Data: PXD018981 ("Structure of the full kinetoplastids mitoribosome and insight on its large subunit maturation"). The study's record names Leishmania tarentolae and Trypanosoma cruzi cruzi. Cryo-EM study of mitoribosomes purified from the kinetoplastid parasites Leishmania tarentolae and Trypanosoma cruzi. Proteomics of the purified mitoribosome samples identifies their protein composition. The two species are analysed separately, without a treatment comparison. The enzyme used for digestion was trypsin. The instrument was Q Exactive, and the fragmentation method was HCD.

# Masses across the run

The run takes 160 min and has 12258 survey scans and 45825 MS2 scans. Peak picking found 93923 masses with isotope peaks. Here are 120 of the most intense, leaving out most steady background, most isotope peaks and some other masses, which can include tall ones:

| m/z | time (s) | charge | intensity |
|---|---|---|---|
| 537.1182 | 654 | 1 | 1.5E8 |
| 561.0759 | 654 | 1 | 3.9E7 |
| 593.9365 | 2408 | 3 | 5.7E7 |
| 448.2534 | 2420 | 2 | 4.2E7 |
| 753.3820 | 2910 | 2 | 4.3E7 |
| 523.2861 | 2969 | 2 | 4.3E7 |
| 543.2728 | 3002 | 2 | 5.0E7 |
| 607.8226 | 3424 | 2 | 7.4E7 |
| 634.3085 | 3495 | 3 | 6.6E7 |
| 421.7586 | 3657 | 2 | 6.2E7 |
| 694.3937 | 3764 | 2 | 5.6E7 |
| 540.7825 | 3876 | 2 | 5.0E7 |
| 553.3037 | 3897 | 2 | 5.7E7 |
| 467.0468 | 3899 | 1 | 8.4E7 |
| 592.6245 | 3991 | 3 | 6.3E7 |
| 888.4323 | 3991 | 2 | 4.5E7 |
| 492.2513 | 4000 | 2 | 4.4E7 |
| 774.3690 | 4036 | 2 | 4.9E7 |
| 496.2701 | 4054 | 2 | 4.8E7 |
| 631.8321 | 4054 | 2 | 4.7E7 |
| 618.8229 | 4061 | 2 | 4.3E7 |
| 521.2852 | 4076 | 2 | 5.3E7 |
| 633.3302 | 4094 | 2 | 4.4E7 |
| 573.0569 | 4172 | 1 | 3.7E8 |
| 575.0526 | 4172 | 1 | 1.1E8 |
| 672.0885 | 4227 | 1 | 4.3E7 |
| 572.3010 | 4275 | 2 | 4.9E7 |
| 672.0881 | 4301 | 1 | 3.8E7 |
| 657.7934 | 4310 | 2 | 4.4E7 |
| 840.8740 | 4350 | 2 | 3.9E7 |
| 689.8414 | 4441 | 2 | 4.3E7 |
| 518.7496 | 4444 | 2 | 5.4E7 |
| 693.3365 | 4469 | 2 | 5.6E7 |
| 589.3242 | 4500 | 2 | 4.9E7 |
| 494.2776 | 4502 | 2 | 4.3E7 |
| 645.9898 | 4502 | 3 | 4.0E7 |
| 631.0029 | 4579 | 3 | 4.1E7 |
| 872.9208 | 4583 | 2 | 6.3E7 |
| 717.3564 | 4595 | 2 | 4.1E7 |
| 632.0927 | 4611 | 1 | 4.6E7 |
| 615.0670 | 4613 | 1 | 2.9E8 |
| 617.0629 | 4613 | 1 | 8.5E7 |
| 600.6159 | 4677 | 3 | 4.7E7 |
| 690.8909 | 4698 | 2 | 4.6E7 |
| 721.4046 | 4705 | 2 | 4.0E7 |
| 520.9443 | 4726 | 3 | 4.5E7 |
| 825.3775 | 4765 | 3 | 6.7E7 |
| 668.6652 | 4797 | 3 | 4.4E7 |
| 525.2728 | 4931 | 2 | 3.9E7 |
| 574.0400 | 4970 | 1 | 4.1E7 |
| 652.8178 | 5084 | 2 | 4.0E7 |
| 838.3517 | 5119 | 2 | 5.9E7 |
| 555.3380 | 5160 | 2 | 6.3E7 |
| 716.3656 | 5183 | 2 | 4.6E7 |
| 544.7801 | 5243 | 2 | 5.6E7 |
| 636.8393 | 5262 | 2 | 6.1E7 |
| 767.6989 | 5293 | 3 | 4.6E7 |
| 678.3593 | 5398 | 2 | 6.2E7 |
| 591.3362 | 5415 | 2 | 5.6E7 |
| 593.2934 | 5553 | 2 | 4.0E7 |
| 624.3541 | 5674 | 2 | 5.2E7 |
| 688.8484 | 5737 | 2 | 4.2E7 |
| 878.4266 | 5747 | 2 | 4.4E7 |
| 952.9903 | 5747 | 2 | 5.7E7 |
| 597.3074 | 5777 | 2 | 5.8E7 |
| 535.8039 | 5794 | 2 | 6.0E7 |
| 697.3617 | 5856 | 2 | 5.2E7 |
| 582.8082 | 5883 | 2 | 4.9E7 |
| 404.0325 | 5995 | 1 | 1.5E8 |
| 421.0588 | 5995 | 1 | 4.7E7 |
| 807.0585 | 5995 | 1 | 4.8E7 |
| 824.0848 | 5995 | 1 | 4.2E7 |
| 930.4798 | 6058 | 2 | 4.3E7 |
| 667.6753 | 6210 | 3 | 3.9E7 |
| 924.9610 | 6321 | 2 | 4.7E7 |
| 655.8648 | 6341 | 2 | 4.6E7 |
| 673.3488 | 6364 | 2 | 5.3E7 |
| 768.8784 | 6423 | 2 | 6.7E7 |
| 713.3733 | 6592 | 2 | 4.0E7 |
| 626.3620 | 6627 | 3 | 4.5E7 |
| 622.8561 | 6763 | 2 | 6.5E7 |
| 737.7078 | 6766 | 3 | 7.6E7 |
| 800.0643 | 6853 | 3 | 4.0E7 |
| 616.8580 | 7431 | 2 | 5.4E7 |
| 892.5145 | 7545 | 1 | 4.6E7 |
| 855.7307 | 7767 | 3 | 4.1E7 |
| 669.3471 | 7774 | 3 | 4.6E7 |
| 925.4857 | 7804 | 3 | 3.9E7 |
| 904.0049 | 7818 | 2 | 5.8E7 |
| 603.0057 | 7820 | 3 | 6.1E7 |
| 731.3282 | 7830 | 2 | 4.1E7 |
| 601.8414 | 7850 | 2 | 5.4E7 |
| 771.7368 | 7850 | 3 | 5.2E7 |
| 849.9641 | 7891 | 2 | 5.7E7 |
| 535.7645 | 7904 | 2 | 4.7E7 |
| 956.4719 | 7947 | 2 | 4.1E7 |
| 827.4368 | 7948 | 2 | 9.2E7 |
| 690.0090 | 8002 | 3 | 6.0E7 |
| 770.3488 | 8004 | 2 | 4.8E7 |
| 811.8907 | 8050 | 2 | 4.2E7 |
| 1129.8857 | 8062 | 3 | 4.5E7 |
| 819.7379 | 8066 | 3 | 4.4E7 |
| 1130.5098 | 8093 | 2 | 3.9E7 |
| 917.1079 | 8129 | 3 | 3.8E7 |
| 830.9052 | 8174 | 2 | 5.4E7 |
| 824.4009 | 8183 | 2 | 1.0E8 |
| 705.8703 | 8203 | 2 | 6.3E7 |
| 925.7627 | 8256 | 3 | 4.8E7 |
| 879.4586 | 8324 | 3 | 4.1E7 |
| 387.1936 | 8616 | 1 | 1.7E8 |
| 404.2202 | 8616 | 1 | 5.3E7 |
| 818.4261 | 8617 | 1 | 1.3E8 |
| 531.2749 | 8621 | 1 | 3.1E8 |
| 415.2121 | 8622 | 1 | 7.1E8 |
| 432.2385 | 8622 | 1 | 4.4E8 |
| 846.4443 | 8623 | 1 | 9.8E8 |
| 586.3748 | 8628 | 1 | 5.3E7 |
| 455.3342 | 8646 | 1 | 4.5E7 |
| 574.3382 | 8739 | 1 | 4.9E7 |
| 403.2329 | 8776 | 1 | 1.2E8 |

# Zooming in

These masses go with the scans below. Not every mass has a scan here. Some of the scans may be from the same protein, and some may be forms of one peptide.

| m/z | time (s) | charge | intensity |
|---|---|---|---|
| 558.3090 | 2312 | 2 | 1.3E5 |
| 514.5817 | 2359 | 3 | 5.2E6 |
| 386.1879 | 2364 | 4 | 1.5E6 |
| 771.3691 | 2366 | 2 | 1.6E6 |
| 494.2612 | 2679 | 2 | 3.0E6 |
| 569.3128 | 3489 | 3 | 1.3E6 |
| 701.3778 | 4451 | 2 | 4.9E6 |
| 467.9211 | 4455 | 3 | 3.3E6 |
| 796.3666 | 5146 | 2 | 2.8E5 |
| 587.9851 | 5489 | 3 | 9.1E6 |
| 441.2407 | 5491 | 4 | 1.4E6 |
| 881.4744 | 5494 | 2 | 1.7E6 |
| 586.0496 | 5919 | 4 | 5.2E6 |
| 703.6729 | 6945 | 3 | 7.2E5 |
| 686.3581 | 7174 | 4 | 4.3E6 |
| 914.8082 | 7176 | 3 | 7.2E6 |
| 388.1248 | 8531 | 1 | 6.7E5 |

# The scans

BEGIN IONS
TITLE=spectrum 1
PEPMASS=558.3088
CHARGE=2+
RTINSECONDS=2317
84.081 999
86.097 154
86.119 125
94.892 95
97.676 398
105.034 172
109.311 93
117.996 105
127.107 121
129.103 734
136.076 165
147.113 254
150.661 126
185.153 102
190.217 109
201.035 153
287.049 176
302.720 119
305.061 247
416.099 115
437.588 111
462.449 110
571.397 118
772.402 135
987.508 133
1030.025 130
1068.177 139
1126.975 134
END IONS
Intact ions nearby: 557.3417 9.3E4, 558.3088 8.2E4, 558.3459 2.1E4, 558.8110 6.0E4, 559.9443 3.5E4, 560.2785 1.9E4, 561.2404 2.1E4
Fragment matches:
- 147.113: y1 +K
- 772.402: y6
- 987.508: y8 +SK
- 129.103: y1-H2O
- 84.081: imm(K-NH3)
- 86.097: imm(L/I)
- 136.076: imm(Y)
ID: KSKYDYLAK 0.70
From: Pentacotripeptide-repeat region of PRORP domain-containing protein (LtaPh_2017200, A0A640KET7), if the peptide is right

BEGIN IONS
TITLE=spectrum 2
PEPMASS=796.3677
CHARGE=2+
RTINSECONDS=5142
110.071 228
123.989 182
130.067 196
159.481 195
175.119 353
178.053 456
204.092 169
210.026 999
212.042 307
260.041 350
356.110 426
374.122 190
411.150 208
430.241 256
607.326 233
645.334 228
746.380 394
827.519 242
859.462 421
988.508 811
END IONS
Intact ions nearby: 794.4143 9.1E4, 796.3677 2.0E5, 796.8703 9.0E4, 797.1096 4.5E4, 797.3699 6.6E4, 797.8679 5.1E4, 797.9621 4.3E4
Fragment matches:
- 175.119: y1 +R
- 430.241: y4 +GPT
- 645.334: y6 +SQ
- 746.380: y7 +T
- 859.462: y8 +L
- 988.508: y9 +E
- 374.122: b3 +EED
- 356.110: b3-H2O
ID: EEDMVELTSQGPTR 0.99
From: Pentacotripeptide-repeat region of PRORP domain-containing protein (LtaPh_2017200, A0A640KET7)

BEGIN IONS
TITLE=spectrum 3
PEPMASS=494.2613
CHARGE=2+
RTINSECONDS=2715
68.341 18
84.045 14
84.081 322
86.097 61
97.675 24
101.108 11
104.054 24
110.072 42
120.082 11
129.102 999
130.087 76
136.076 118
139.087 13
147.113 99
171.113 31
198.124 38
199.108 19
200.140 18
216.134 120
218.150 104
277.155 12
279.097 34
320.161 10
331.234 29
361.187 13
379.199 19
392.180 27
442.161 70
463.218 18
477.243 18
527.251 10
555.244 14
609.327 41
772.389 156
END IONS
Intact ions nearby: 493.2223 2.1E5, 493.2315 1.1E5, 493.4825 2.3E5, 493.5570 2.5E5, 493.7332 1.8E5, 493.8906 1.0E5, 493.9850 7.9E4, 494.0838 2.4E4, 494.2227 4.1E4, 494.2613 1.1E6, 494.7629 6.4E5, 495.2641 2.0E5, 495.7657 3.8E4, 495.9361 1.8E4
Fragment matches:
- 147.113: y1 +K
- 218.150: y2 +A
- 331.234: y3 +L
- 609.327: y5 +DY
- 772.389: y6 +Y
- 216.134: b2 +SK
- 379.199: b3 +Y
- 129.102: y1-H2O
- 130.087: y1-NH3
- 200.140: y2-H2O
- 198.124: b2-H2O
- 199.108: b2-NH3
- 361.187: b3-H2O
- 392.180: DYL internal
- 442.161: YDY internal
- 463.218: DYLA internal
- 555.244: YDYL internal
- 84.081: imm(K-NH3)
- 86.097: imm(L/I)
- 101.108: imm(K)
- 136.076: imm(Y)
ID: SKYDYLAK 0.99
From: Pentacotripeptide-repeat region of PRORP domain-containing protein (LtaPh_2017200, A0A640KET7)

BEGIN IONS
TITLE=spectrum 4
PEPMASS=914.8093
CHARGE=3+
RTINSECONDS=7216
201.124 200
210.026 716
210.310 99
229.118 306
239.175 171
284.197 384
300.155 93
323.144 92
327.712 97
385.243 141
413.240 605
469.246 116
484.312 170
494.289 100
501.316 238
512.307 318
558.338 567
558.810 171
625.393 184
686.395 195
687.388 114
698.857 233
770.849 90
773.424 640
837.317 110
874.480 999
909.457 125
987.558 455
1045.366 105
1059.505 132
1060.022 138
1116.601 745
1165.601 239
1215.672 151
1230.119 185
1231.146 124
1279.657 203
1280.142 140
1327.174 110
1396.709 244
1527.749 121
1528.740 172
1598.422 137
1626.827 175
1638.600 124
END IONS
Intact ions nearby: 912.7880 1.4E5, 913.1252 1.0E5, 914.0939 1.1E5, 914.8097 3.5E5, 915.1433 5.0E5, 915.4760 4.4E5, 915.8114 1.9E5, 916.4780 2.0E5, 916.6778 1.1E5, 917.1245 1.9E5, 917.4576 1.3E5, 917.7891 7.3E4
Fragment matches:
- 501.316: y4
- 558.338: y5 +G
- 686.395: y6 +Q
- 773.424: y7 +S
- 874.480: y8 +T
- 987.558: y9 +L
- 494.289: y9²⁺
- 1116.601: y10 +E
- 558.810: y10²⁺
- 1215.672: y11 +V
- 1059.505: y18²⁺
- 1165.601: y20²⁺ +VL
- 1230.119: y21²⁺ +E
- 1279.657: y22²⁺ +V
- 284.197: b3 +ALV
- 413.240: b4 +E
- 512.307: b5 +V
- 625.393: b6 +L
- 1396.709: b12
- 698.857: b12²⁺
- 1527.749: b13 +M
- 1626.827: b14 +V
- 1327.174: y23-H2O²⁺
- 385.243: a4
- 484.312: a5
- 201.124: VE-CO internal
- 229.118: VE internal
- 1528.740: b13 13C
ID: ALVEVLQNREEDMVELTSQGPTRK 0.99
From: Pentacotripeptide-repeat region of PRORP domain-containing protein (LtaPh_2017200, A0A640KET7)

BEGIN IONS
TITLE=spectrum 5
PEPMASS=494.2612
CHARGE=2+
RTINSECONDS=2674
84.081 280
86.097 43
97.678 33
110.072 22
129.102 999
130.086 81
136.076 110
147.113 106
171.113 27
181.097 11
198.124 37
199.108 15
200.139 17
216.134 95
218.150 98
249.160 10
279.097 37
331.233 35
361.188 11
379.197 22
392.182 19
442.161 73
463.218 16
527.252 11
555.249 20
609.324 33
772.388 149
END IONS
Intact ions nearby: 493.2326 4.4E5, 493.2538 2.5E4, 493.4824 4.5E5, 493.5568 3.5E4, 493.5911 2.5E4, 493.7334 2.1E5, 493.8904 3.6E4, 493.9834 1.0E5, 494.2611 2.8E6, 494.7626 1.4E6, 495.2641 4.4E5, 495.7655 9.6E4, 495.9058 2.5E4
The same precursor as scan 3. Shared peaks include scan 3's b2, b3, y1, y2, y3, y5 and y6.
Fragment matches:
- 147.113: y1 +K
- 218.150: y2 +A
- 331.233: y3 +L
- 609.324: y5 +DY
- 772.388: y6 +Y
- 216.134: b2 +SK
- 379.197: b3 +Y
- 129.102: y1-H2O
- 130.086: y1-NH3
- 200.139: y2-H2O
- 198.124: b2-H2O
- 199.108: b2-NH3
- 361.188: b3-H2O
- 392.182: DYL internal
- 442.161: YDY internal
- 463.218: DYLA internal
- 555.249: YDYL internal
- 84.081: imm(K-NH3)
- 86.097: imm(L/I)
- 136.076: imm(Y)
ID: SKYDYLAK 0.99
From: Pentacotripeptide-repeat region of PRORP domain-containing protein (LtaPh_2017200, A0A640KET7)

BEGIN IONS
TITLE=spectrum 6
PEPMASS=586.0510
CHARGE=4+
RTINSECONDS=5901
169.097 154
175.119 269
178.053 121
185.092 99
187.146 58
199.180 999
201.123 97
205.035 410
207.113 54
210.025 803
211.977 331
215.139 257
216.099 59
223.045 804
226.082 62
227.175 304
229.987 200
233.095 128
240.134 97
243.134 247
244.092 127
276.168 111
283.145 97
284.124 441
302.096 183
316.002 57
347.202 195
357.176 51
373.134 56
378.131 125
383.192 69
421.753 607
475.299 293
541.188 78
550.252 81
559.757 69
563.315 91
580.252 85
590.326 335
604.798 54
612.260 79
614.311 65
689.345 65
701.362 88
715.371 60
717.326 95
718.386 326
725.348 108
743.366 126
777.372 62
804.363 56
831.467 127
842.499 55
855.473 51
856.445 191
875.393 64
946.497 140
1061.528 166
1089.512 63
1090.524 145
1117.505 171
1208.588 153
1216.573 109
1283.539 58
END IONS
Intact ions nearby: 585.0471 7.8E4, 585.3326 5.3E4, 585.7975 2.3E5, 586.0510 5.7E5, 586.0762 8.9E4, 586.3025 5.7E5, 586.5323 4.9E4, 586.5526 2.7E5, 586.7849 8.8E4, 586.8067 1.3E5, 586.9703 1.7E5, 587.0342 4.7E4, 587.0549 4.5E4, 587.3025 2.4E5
Fragment matches:
- 175.119: y1 +R
- 842.499: y7
- 421.753: y7²⁺
- 563.315: y10²⁺ +PAD
- 580.252: b4
- 875.393: b7 +HGT
- 1117.505: b9 +LE
- 1216.573: b10 +V
- 550.252: b9-H2O²⁺
- 233.095: a2
- 1089.512: a9
ID: EMYRHGTLEVPADPPLRFGR 0.90
From: Pentacotripeptide-repeat region of PRORP domain-containing protein (LtaPh_2017200, A0A640KET7)
Probably mixed in: ILENEKEIYFDDLQDKATR (4+), giving b2 227.175, y2 276.168, y3 347.202, y4 475.299, y5 590.326, y6 718.386, y7 831.467, b7 856.445, y8 946.497, y9 1061.528, y10 1208.588

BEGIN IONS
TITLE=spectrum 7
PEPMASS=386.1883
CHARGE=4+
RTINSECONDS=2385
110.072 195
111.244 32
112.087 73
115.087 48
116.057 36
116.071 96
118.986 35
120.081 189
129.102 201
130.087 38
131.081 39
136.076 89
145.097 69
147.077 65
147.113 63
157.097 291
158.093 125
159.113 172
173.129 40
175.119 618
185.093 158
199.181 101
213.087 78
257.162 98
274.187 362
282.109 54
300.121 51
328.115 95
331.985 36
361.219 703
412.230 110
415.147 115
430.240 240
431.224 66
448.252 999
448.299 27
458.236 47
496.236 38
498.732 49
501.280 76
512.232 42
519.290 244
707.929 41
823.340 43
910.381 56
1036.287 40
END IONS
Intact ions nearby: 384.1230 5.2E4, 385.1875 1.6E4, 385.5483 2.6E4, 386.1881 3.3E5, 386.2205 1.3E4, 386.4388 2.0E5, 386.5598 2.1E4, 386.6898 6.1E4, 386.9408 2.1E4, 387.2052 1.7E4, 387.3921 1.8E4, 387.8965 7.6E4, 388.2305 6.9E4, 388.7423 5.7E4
Fragment matches:
- 175.119: y1 +R
- 274.187: y2 +V
- 361.219: y3 +S
- 448.252: y4 +S
- 519.290: y5 +A
- 185.093: b2 +SP
- 300.121: b3 +D
- 415.147: b4 +D
- 823.340: b7 +HRD
- 910.381: b8 +S
- 512.232: b9²⁺ +L
- 158.093: y1-NH3
- 257.162: y2-NH3
- 430.240: y4-H2O
- 431.224: y4-NH3
- 501.280: y5-H2O
- 282.109: b3-H2O
- 157.097: a2
- 213.087: PD internal
- 328.115: PDD internal
- 110.072: imm(H)
- 112.087: imm(R-NH3)
ID: SPDDHRDSLASSVR 0.99
From: Pentacotripeptide-repeat region of PRORP domain-containing protein (LtaPh_2017200, A0A640KET7)

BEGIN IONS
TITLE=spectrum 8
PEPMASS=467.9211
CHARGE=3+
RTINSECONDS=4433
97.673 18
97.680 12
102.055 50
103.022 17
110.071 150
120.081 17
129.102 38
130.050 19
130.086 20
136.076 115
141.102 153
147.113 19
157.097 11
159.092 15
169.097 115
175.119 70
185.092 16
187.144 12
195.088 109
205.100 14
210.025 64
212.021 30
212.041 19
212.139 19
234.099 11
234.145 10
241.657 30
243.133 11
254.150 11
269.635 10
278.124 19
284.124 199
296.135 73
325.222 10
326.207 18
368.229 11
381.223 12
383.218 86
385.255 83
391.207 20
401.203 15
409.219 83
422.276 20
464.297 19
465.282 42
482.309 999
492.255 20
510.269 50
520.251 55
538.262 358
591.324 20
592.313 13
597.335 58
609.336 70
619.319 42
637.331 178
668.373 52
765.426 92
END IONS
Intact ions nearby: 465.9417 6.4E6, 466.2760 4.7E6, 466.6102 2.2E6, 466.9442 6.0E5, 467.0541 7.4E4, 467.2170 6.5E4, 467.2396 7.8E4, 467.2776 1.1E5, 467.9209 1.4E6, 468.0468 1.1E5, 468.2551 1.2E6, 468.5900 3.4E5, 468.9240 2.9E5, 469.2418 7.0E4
Fragment matches:
- 175.119: y1 +R
- 385.255: y3 +PL
- 482.309: y4 +P
- 241.657: y4²⁺
- 597.335: y5 +D
- 668.373: y6 +A
- 765.426: y7 +P
- 383.218: y7²⁺
- 195.088: b2 +HG
- 296.135: b3 +T
- 409.219: b4 +L
- 538.262: b5 +E
- 269.635: b5²⁺
- 637.331: b6 +V
- 368.229: y3-NH3
- 464.297: y4-H2O
- 465.282: y4-NH3
- 278.124: b3-H2O
- 391.207: b4-H2O
- 520.251: b5-H2O
- 619.319: b6-H2O
- 381.223: a4
- 510.269: a5
- 609.336: a6
- 141.102: PA-CO internal
- 169.097: PA internal
- 243.133: LE internal
- 284.124: PAD internal
- 401.203: GTLE internal
- 102.055: imm(E)
- 110.071: imm(H)
ID: HGTLEVPADPPLR 0.99
From: Pentacotripeptide-repeat region of PRORP domain-containing protein (LtaPh_2017200, A0A640KET7)

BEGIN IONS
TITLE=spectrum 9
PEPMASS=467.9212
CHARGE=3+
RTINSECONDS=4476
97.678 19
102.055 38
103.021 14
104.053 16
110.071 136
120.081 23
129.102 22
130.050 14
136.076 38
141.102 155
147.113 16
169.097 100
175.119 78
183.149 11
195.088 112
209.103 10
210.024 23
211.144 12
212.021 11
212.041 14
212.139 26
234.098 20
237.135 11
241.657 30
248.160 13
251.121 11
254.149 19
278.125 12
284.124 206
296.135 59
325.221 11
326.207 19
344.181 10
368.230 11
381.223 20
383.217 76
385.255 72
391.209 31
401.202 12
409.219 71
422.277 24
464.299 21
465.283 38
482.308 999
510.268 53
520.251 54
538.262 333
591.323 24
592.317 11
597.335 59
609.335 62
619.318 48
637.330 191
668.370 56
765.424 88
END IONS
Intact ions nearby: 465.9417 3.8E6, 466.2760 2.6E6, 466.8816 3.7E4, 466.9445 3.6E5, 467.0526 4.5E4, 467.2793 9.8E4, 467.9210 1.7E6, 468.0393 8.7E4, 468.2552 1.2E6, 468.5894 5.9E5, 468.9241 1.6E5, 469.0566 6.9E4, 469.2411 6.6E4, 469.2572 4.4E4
The same precursor as scan 8. The peaks in common include that scan's y1, y3, y4, y4²⁺, y5, y6, y7 and y7²⁺.
Fragment matches:
- 175.119: y1 +R
- 385.255: y3 +PL
- 482.308: y4 +P
- 241.657: y4²⁺
- 597.335: y5 +D
- 668.370: y6 +A
- 765.424: y7 +P
- 383.217: y7²⁺
- 195.088: b2 +HG
- 296.135: b3 +T
- 409.219: b4 +L
- 538.262: b5 +E
- 637.330: b6 +V
- 368.230: y3-NH3
- 464.299: y4-H2O
- 465.283: y4-NH3
- 278.125: b3-H2O
- 391.209: b4-H2O
- 520.251: b5-H2O
- 619.318: b6-H2O
- 381.223: a4
- 510.268: a5
- 609.335: a6
- 141.102: PA-CO internal
- 169.097: PA internal
- 183.149: PL-CO internal
- 211.144: PL internal
- 284.124: PAD internal
- 344.181: TLE internal
- 401.202: GTLE internal
- 102.055: imm(E)
- 110.071: imm(H)
ID: HGTLEVPADPPLR 0.99
From: Pentacotripeptide-repeat region of PRORP domain-containing protein (LtaPh_2017200, A0A640KET7)

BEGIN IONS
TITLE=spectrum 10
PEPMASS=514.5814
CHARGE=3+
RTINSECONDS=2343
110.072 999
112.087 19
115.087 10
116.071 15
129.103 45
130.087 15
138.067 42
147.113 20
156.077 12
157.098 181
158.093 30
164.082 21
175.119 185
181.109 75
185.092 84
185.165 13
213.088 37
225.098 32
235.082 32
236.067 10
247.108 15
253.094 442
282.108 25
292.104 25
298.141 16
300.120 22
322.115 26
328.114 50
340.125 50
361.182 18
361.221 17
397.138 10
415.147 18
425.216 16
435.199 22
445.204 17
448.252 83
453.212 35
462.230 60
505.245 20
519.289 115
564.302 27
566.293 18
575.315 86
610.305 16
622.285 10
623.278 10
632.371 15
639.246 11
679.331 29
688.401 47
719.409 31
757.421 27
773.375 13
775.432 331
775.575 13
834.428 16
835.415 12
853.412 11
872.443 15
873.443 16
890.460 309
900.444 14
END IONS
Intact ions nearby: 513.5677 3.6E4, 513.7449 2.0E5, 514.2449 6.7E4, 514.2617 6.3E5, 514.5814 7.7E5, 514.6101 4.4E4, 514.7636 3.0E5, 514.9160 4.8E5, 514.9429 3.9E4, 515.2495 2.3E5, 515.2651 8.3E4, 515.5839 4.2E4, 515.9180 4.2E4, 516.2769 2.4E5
Same neutral mass as scan 7, in a different charge state. The peaks in common include scan 7's b2, b3, b4, y1, y3, y4 and y5.
Fragment matches:
- 175.119: y1 +R
- 361.221: y3 +SV
- 448.252: y4 +S
- 519.289: y5 +A
- 632.371: y6 +L
- 719.409: y7 +S
- 834.428: y8 +D
- 564.302: y10²⁺ +HR
- 679.331: y12²⁺ +DD
- 185.092: b2 +SP
- 300.120: b3 +D
- 415.147: b4 +D
- 158.093: y1-NH3
- 282.108: b3-H2O
- 397.138: b4-H2O
- 157.098: a2
- 213.088: PD internal
- 328.114: PDD internal
- 110.072: imm(H)
- 112.087: imm(R-NH3)
ID: SPDDHRDSLASSVR 0.99
From: Pentacotripeptide-repeat region of PRORP domain-containing protein (LtaPh_2017200, A0A640KET7)
Probably mixed in: HDSILTGER (2+), giving b2 253.094, b3 340.125, y3 361.182, b4 453.212, y4 462.230, b5 566.293, y5 575.315, y6 688.401, y7 775.432, b8 853.412, y8 890.460

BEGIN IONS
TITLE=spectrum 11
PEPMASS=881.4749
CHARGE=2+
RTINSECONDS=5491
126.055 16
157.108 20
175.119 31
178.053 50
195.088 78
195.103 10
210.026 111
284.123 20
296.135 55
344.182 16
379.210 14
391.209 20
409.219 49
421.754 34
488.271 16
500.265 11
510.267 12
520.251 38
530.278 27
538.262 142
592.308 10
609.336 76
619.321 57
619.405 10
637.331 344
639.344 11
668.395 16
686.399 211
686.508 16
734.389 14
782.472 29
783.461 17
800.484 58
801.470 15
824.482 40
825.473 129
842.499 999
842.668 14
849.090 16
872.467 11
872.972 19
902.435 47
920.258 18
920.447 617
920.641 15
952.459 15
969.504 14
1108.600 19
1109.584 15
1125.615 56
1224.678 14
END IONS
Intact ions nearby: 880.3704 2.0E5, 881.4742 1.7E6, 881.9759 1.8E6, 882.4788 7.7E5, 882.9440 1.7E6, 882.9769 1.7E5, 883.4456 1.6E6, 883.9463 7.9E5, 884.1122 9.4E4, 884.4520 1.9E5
Against scan 9, this peptide measures about 360.19 Da heavier. Shared peaks include that scan's b2, b3, b4, b5, b6 and y1. Moved by the same mass: scan 9's y4 to 842.499 (y7 here), y7 to 1125.615 (y10 here).
Fragment matches:
- 175.119: y1 +R
- 379.210: y3 +FG
- 842.499: y7
- 1125.615: y10 +PAD
- 1224.678: y11 +V
- 195.088: b2 +HG
- 296.135: b3 +T
- 409.219: b4 +L
- 538.262: b5 +E
- 637.331: b6 +V
- 734.389: b7 +P
- 920.447: b9 +AD
- 157.108: y1-H2O
- 825.473: y7-NH3
- 391.209: b4-H2O
- 520.251: b5-H2O
- 619.321: b6-H2O
- 902.435: b9-H2O
- 510.267: a5
- 609.336: a6
- 872.467: prec-H2O²⁺
- 284.123: PAD internal
- 344.182: TLE internal
- 872.972: prec-H2O²⁺ 13C
ID: HGTLEVPADPPLRFGR 0.99
From: Pentacotripeptide-repeat region of PRORP domain-containing protein (LtaPh_2017200, A0A640KET7)

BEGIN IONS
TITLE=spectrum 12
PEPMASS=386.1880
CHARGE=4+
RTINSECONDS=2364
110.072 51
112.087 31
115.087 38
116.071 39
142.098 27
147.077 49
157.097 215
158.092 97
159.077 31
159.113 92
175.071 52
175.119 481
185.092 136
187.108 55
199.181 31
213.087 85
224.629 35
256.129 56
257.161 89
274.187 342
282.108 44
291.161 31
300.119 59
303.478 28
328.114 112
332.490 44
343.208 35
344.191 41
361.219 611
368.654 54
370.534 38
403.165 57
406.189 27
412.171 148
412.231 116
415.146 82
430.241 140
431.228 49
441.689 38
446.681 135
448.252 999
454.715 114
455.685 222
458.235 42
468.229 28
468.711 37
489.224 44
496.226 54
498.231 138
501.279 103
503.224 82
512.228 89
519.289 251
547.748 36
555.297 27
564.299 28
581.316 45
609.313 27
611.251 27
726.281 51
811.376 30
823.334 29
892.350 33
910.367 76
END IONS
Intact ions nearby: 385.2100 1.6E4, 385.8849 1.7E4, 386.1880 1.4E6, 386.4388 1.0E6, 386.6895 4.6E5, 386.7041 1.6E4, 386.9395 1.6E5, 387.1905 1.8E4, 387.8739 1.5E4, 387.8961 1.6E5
The same neutral mass as scan 10, at another charge and at about the same time. Recurring here: that scan's b2, b3, b4, y1, y3, y4, y5 and y10²⁺.
Fragment matches:
- 175.119: y1 +R
- 274.187: y2 +V
- 361.219: y3 +S
- 448.252: y4 +S
- 224.629: y4²⁺
- 519.289: y5 +A
- 564.299: y10²⁺
- 185.092: b2 +SP
- 300.119: b3 +D
- 415.146: b4 +D
- 823.334: b7 +HRD
- 412.171: b7²⁺
- 910.367: b8 +S
- 455.685: b8²⁺
- 512.228: b9²⁺ +L
- 547.748: b10²⁺ +A
- 158.092: y1-NH3
- 257.161: y2-NH3
- 343.208: y3-H2O
- 344.191: y3-NH3
- 430.241: y4-H2O
- 431.228: y4-NH3
- 501.279: y5-H2O
- 555.297: y10-H2O²⁺
- 282.108: b3-H2O
- 403.165: b7-H2O²⁺
- 892.350: b8-H2O
- 446.681: b8-H2O²⁺
- 503.224: b9-H2O²⁺
- 157.097: a2
- 147.077: SS-CO internal
- 159.077: AS internal
- 159.113: SV-CO internal
- 175.071: SS internal
- 187.108: SV internal
- 213.087: PD internal
- 328.114: PDD internal
- 496.226: HRDS internal
- 110.072: imm(H)
- 112.087: imm(R-NH3)
ID: SPDDHRDSLASSVR 0.99
From: Pentacotripeptide-repeat region of PRORP domain-containing protein (LtaPh_2017200, A0A640KET7)

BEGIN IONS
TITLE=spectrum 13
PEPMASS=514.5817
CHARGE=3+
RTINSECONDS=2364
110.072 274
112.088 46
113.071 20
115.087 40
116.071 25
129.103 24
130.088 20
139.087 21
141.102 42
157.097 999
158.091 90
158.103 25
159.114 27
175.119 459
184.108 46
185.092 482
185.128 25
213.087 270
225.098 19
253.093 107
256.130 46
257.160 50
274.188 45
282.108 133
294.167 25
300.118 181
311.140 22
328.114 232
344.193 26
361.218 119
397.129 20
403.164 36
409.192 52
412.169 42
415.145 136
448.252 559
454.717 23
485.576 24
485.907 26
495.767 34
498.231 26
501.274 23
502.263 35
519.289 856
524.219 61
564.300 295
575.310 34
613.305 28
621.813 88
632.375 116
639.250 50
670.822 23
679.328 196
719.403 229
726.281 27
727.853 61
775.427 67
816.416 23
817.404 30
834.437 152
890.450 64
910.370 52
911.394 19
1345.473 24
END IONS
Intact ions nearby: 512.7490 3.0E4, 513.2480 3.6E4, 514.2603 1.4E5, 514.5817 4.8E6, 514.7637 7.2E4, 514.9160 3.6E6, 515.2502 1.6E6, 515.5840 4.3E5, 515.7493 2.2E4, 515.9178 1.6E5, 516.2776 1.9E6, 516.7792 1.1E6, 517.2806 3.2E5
Same neutral mass as scan 12, in a different charge state and at about the same time. The peaks in common include that scan's b7²⁺, b8, y1, y2, y3, y4, y5 and y10²⁺.
Fragment matches:
- 175.119: y1 +R
- 274.188: y2 +V
- 361.218: y3 +S
- 448.252: y4 +S
- 519.289: y5 +A
- 632.375: y6 +L
- 719.403: y7 +S
- 834.437: y8 +D
- 495.767: y9²⁺ +R
- 564.300: y10²⁺ +H
- 621.813: y11²⁺ +D
- 679.328: y12²⁺ +D
- 727.853: y13²⁺ +P
- 185.092: b2 +SP
- 300.118: b3 +D
- 415.145: b4 +D
- 412.169: b7²⁺ +HRD
- 910.370: b8 +S
- 158.091: y1-NH3
- 257.160: y2-NH3
- 344.193: y3-NH3
- 501.274: y5-H2O
- 502.263: y5-NH3
- 816.416: y8-H2O
- 817.404: y8-NH3
- 613.305: y11-NH3²⁺
- 282.108: b3-H2O
- 403.164: b7-H2O²⁺
- 157.097: a2
- 185.128: LA internal
- 213.087: PD internal
- 225.098: DH-CO internal
- 253.093: DH internal
- 294.167: HR internal
- 328.114: PDD internal
- 409.192: DHR internal
- 524.219: DDHR internal
- 110.072: imm(H)
- 112.088: imm(R-NH3)
ID: SPDDHRDSLASSVR 0.99
From: Pentacotripeptide-repeat region of PRORP domain-containing protein (LtaPh_2017200, A0A640KET7)

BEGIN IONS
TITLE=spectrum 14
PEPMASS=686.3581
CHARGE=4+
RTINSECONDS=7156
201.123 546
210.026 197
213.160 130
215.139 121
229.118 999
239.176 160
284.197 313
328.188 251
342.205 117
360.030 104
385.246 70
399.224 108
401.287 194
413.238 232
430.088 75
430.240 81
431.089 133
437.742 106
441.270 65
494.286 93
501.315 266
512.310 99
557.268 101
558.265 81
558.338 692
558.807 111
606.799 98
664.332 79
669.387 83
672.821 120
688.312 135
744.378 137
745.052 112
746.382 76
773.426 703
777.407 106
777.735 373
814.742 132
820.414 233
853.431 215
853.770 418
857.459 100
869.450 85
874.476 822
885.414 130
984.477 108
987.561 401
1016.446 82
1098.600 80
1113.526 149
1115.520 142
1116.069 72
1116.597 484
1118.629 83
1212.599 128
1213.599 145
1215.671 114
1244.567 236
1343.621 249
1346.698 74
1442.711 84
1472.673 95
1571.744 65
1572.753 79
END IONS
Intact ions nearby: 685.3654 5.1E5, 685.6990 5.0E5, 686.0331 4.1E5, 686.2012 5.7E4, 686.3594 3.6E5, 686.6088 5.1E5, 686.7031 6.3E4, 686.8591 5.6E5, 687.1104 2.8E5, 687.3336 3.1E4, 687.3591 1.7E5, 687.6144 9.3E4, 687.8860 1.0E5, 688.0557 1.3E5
Same neutral mass as scan 4, at another charge. Recurring here: that scan's y5, y7, y8, y9, y9²⁺, y10, y10²⁺ and y11.
Fragment matches:
- 501.315: y4
- 558.338: y5 +G
- 773.426: y7 +SQ
- 874.476: y8 +T
- 437.742: y8²⁺
- 987.561: y9 +L
- 494.286: y9²⁺
- 1116.597: y10 +E
- 558.807: y10²⁺
- 1215.671: y11 +V
- 1346.698: y12 +M
- 1116.069: y19²⁺
- 744.378: y19³⁺
- 777.407: y20³⁺ +V
- 820.414: y21³⁺ +E
- 853.431: y22³⁺ +V
- 284.197: b3 +ALV
- 413.238: b4 +E
- 512.310: b5 +V
- 857.459: y8-NH3
- 1098.600: y10-H2O
- 1572.753: y14-H2O
- 385.246: a4
- 201.123: VE-CO internal
- 213.160: LV internal
- 215.139: LT internal
- 229.118: VE internal
- 328.188: VEV internal
- 342.205: LVE internal
- 441.270: LVEV internal
- 853.770: y22³⁺ 13C
ID: ALVEVLQNREEDMVELTSQGPTRK 0.99
From: Pentacotripeptide-repeat region of PRORP domain-containing protein (LtaPh_2017200, A0A640KET7)

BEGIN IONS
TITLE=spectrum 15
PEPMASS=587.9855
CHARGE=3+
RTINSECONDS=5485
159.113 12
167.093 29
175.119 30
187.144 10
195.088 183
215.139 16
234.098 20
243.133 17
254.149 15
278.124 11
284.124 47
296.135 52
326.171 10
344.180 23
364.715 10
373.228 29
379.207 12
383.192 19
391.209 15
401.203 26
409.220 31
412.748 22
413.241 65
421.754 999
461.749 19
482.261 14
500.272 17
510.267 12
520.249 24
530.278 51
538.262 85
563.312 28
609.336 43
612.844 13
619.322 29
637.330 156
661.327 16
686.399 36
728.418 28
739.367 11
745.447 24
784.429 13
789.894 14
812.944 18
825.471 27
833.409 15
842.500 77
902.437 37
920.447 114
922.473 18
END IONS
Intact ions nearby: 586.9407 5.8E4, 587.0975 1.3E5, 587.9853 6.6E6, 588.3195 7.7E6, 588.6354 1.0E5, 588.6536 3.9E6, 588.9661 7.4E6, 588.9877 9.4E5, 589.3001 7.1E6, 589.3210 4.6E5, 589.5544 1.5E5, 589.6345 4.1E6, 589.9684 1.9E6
The same neutral mass as scan 11, at another charge and at about the same time. The peaks in common include that scan's b3, b4, b5, b6, b9, y1, y3 and y7.
Fragment matches:
- 175.119: y1 +R
- 379.207: y3 +FG
- 745.447: y6 +PLR
- 373.228: y6²⁺
- 842.500: y7 +P
- 421.754: y7²⁺
- 563.312: y10²⁺ +PAD
- 612.844: y11²⁺ +V
- 784.429: y14²⁺ +TLE
- 812.944: y15²⁺ +G
- 195.088: b2 +HG
- 296.135: b3 +T
- 409.220: b4 +L
- 538.262: b5 +E
- 637.330: b6 +V
- 920.447: b9 +PAD
- 728.418: y6-NH3
- 364.715: y6-NH3²⁺
- 825.471: y7-NH3
- 413.241: y7-NH3²⁺
- 278.124: b3-H2O
- 391.209: b4-H2O
- 520.249: b5-H2O
- 619.322: b6-H2O
- 902.437: b9-H2O
- 167.093: a2
- 510.267: a5
- 609.336: a6
- 187.144: TL-CO internal
- 215.139: TL internal
- 243.133: LE internal
- 284.124: PAD internal
- 326.171: EVP internal
- 344.180: TLE internal
- 383.192: VPAD internal
- 401.203: GTLE internal
ID: HGTLEVPADPPLRFGR 0.99
From: Pentacotripeptide-repeat region of PRORP domain-containing protein (LtaPh_2017200, A0A640KET7)

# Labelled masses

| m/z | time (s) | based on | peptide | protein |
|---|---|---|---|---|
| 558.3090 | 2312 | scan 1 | KSKYDYLAK (uncertain) | Pentacotripeptide-repeat region of PRORP domain-containing protein (A0A640KET7), if the peptide is right |
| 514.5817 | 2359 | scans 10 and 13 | SPDDHRDSLASSVR | Pentacotripeptide-repeat region of PRORP domain-containing protein (A0A640KET7) |
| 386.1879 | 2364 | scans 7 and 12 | SPDDHRDSLASSVR | Pentacotripeptide-repeat region of PRORP domain-containing protein (A0A640KET7) |
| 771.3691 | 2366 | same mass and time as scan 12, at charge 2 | SPDDHRDSLASSVR | Pentacotripeptide-repeat region of PRORP domain-containing protein (A0A640KET7) |
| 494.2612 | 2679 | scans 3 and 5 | SKYDYLAK | Pentacotripeptide-repeat region of PRORP domain-containing protein (A0A640KET7) |
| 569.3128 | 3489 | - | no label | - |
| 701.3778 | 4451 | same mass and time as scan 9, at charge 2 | HGTLEVPADPPLR | Pentacotripeptide-repeat region of PRORP domain-containing protein (A0A640KET7) |
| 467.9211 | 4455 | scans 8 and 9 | HGTLEVPADPPLR | Pentacotripeptide-repeat region of PRORP domain-containing protein (A0A640KET7) |
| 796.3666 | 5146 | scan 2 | EEDMVELTSQGPTR | Pentacotripeptide-repeat region of PRORP domain-containing protein (A0A640KET7) |
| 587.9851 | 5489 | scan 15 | HGTLEVPADPPLRFGR | Pentacotripeptide-repeat region of PRORP domain-containing protein (A0A640KET7) |
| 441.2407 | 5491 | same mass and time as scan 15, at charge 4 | HGTLEVPADPPLRFGR | Pentacotripeptide-repeat region of PRORP domain-containing protein (A0A640KET7) |
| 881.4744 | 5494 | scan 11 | HGTLEVPADPPLRFGR | Pentacotripeptide-repeat region of PRORP domain-containing protein (A0A640KET7) |
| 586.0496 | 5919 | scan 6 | EMYRHGTLEVPADPPLRFGR | Pentacotripeptide-repeat region of PRORP domain-containing protein (A0A640KET7) |
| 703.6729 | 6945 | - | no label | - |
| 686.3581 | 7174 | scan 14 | ALVEVLQNREEDMVELTSQGPTRK | Pentacotripeptide-repeat region of PRORP domain-containing protein (A0A640KET7) |
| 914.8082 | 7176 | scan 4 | ALVEVLQNREEDMVELTSQGPTRK | Pentacotripeptide-repeat region of PRORP domain-containing protein (A0A640KET7) |
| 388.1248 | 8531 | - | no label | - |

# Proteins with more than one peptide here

- Scans 2, 3, 4, 5, 6, 7, 8, 9, 10, 11, 12, 13, 14 and 15: 7 peptides of Pentacotripeptide-repeat region of PRORP domain-containing protein (LtaPh_2017200, A0A640KET7). These scans cover residues 904-935 and 938-971 of its 1018 residues. Scan 1 may belong here too.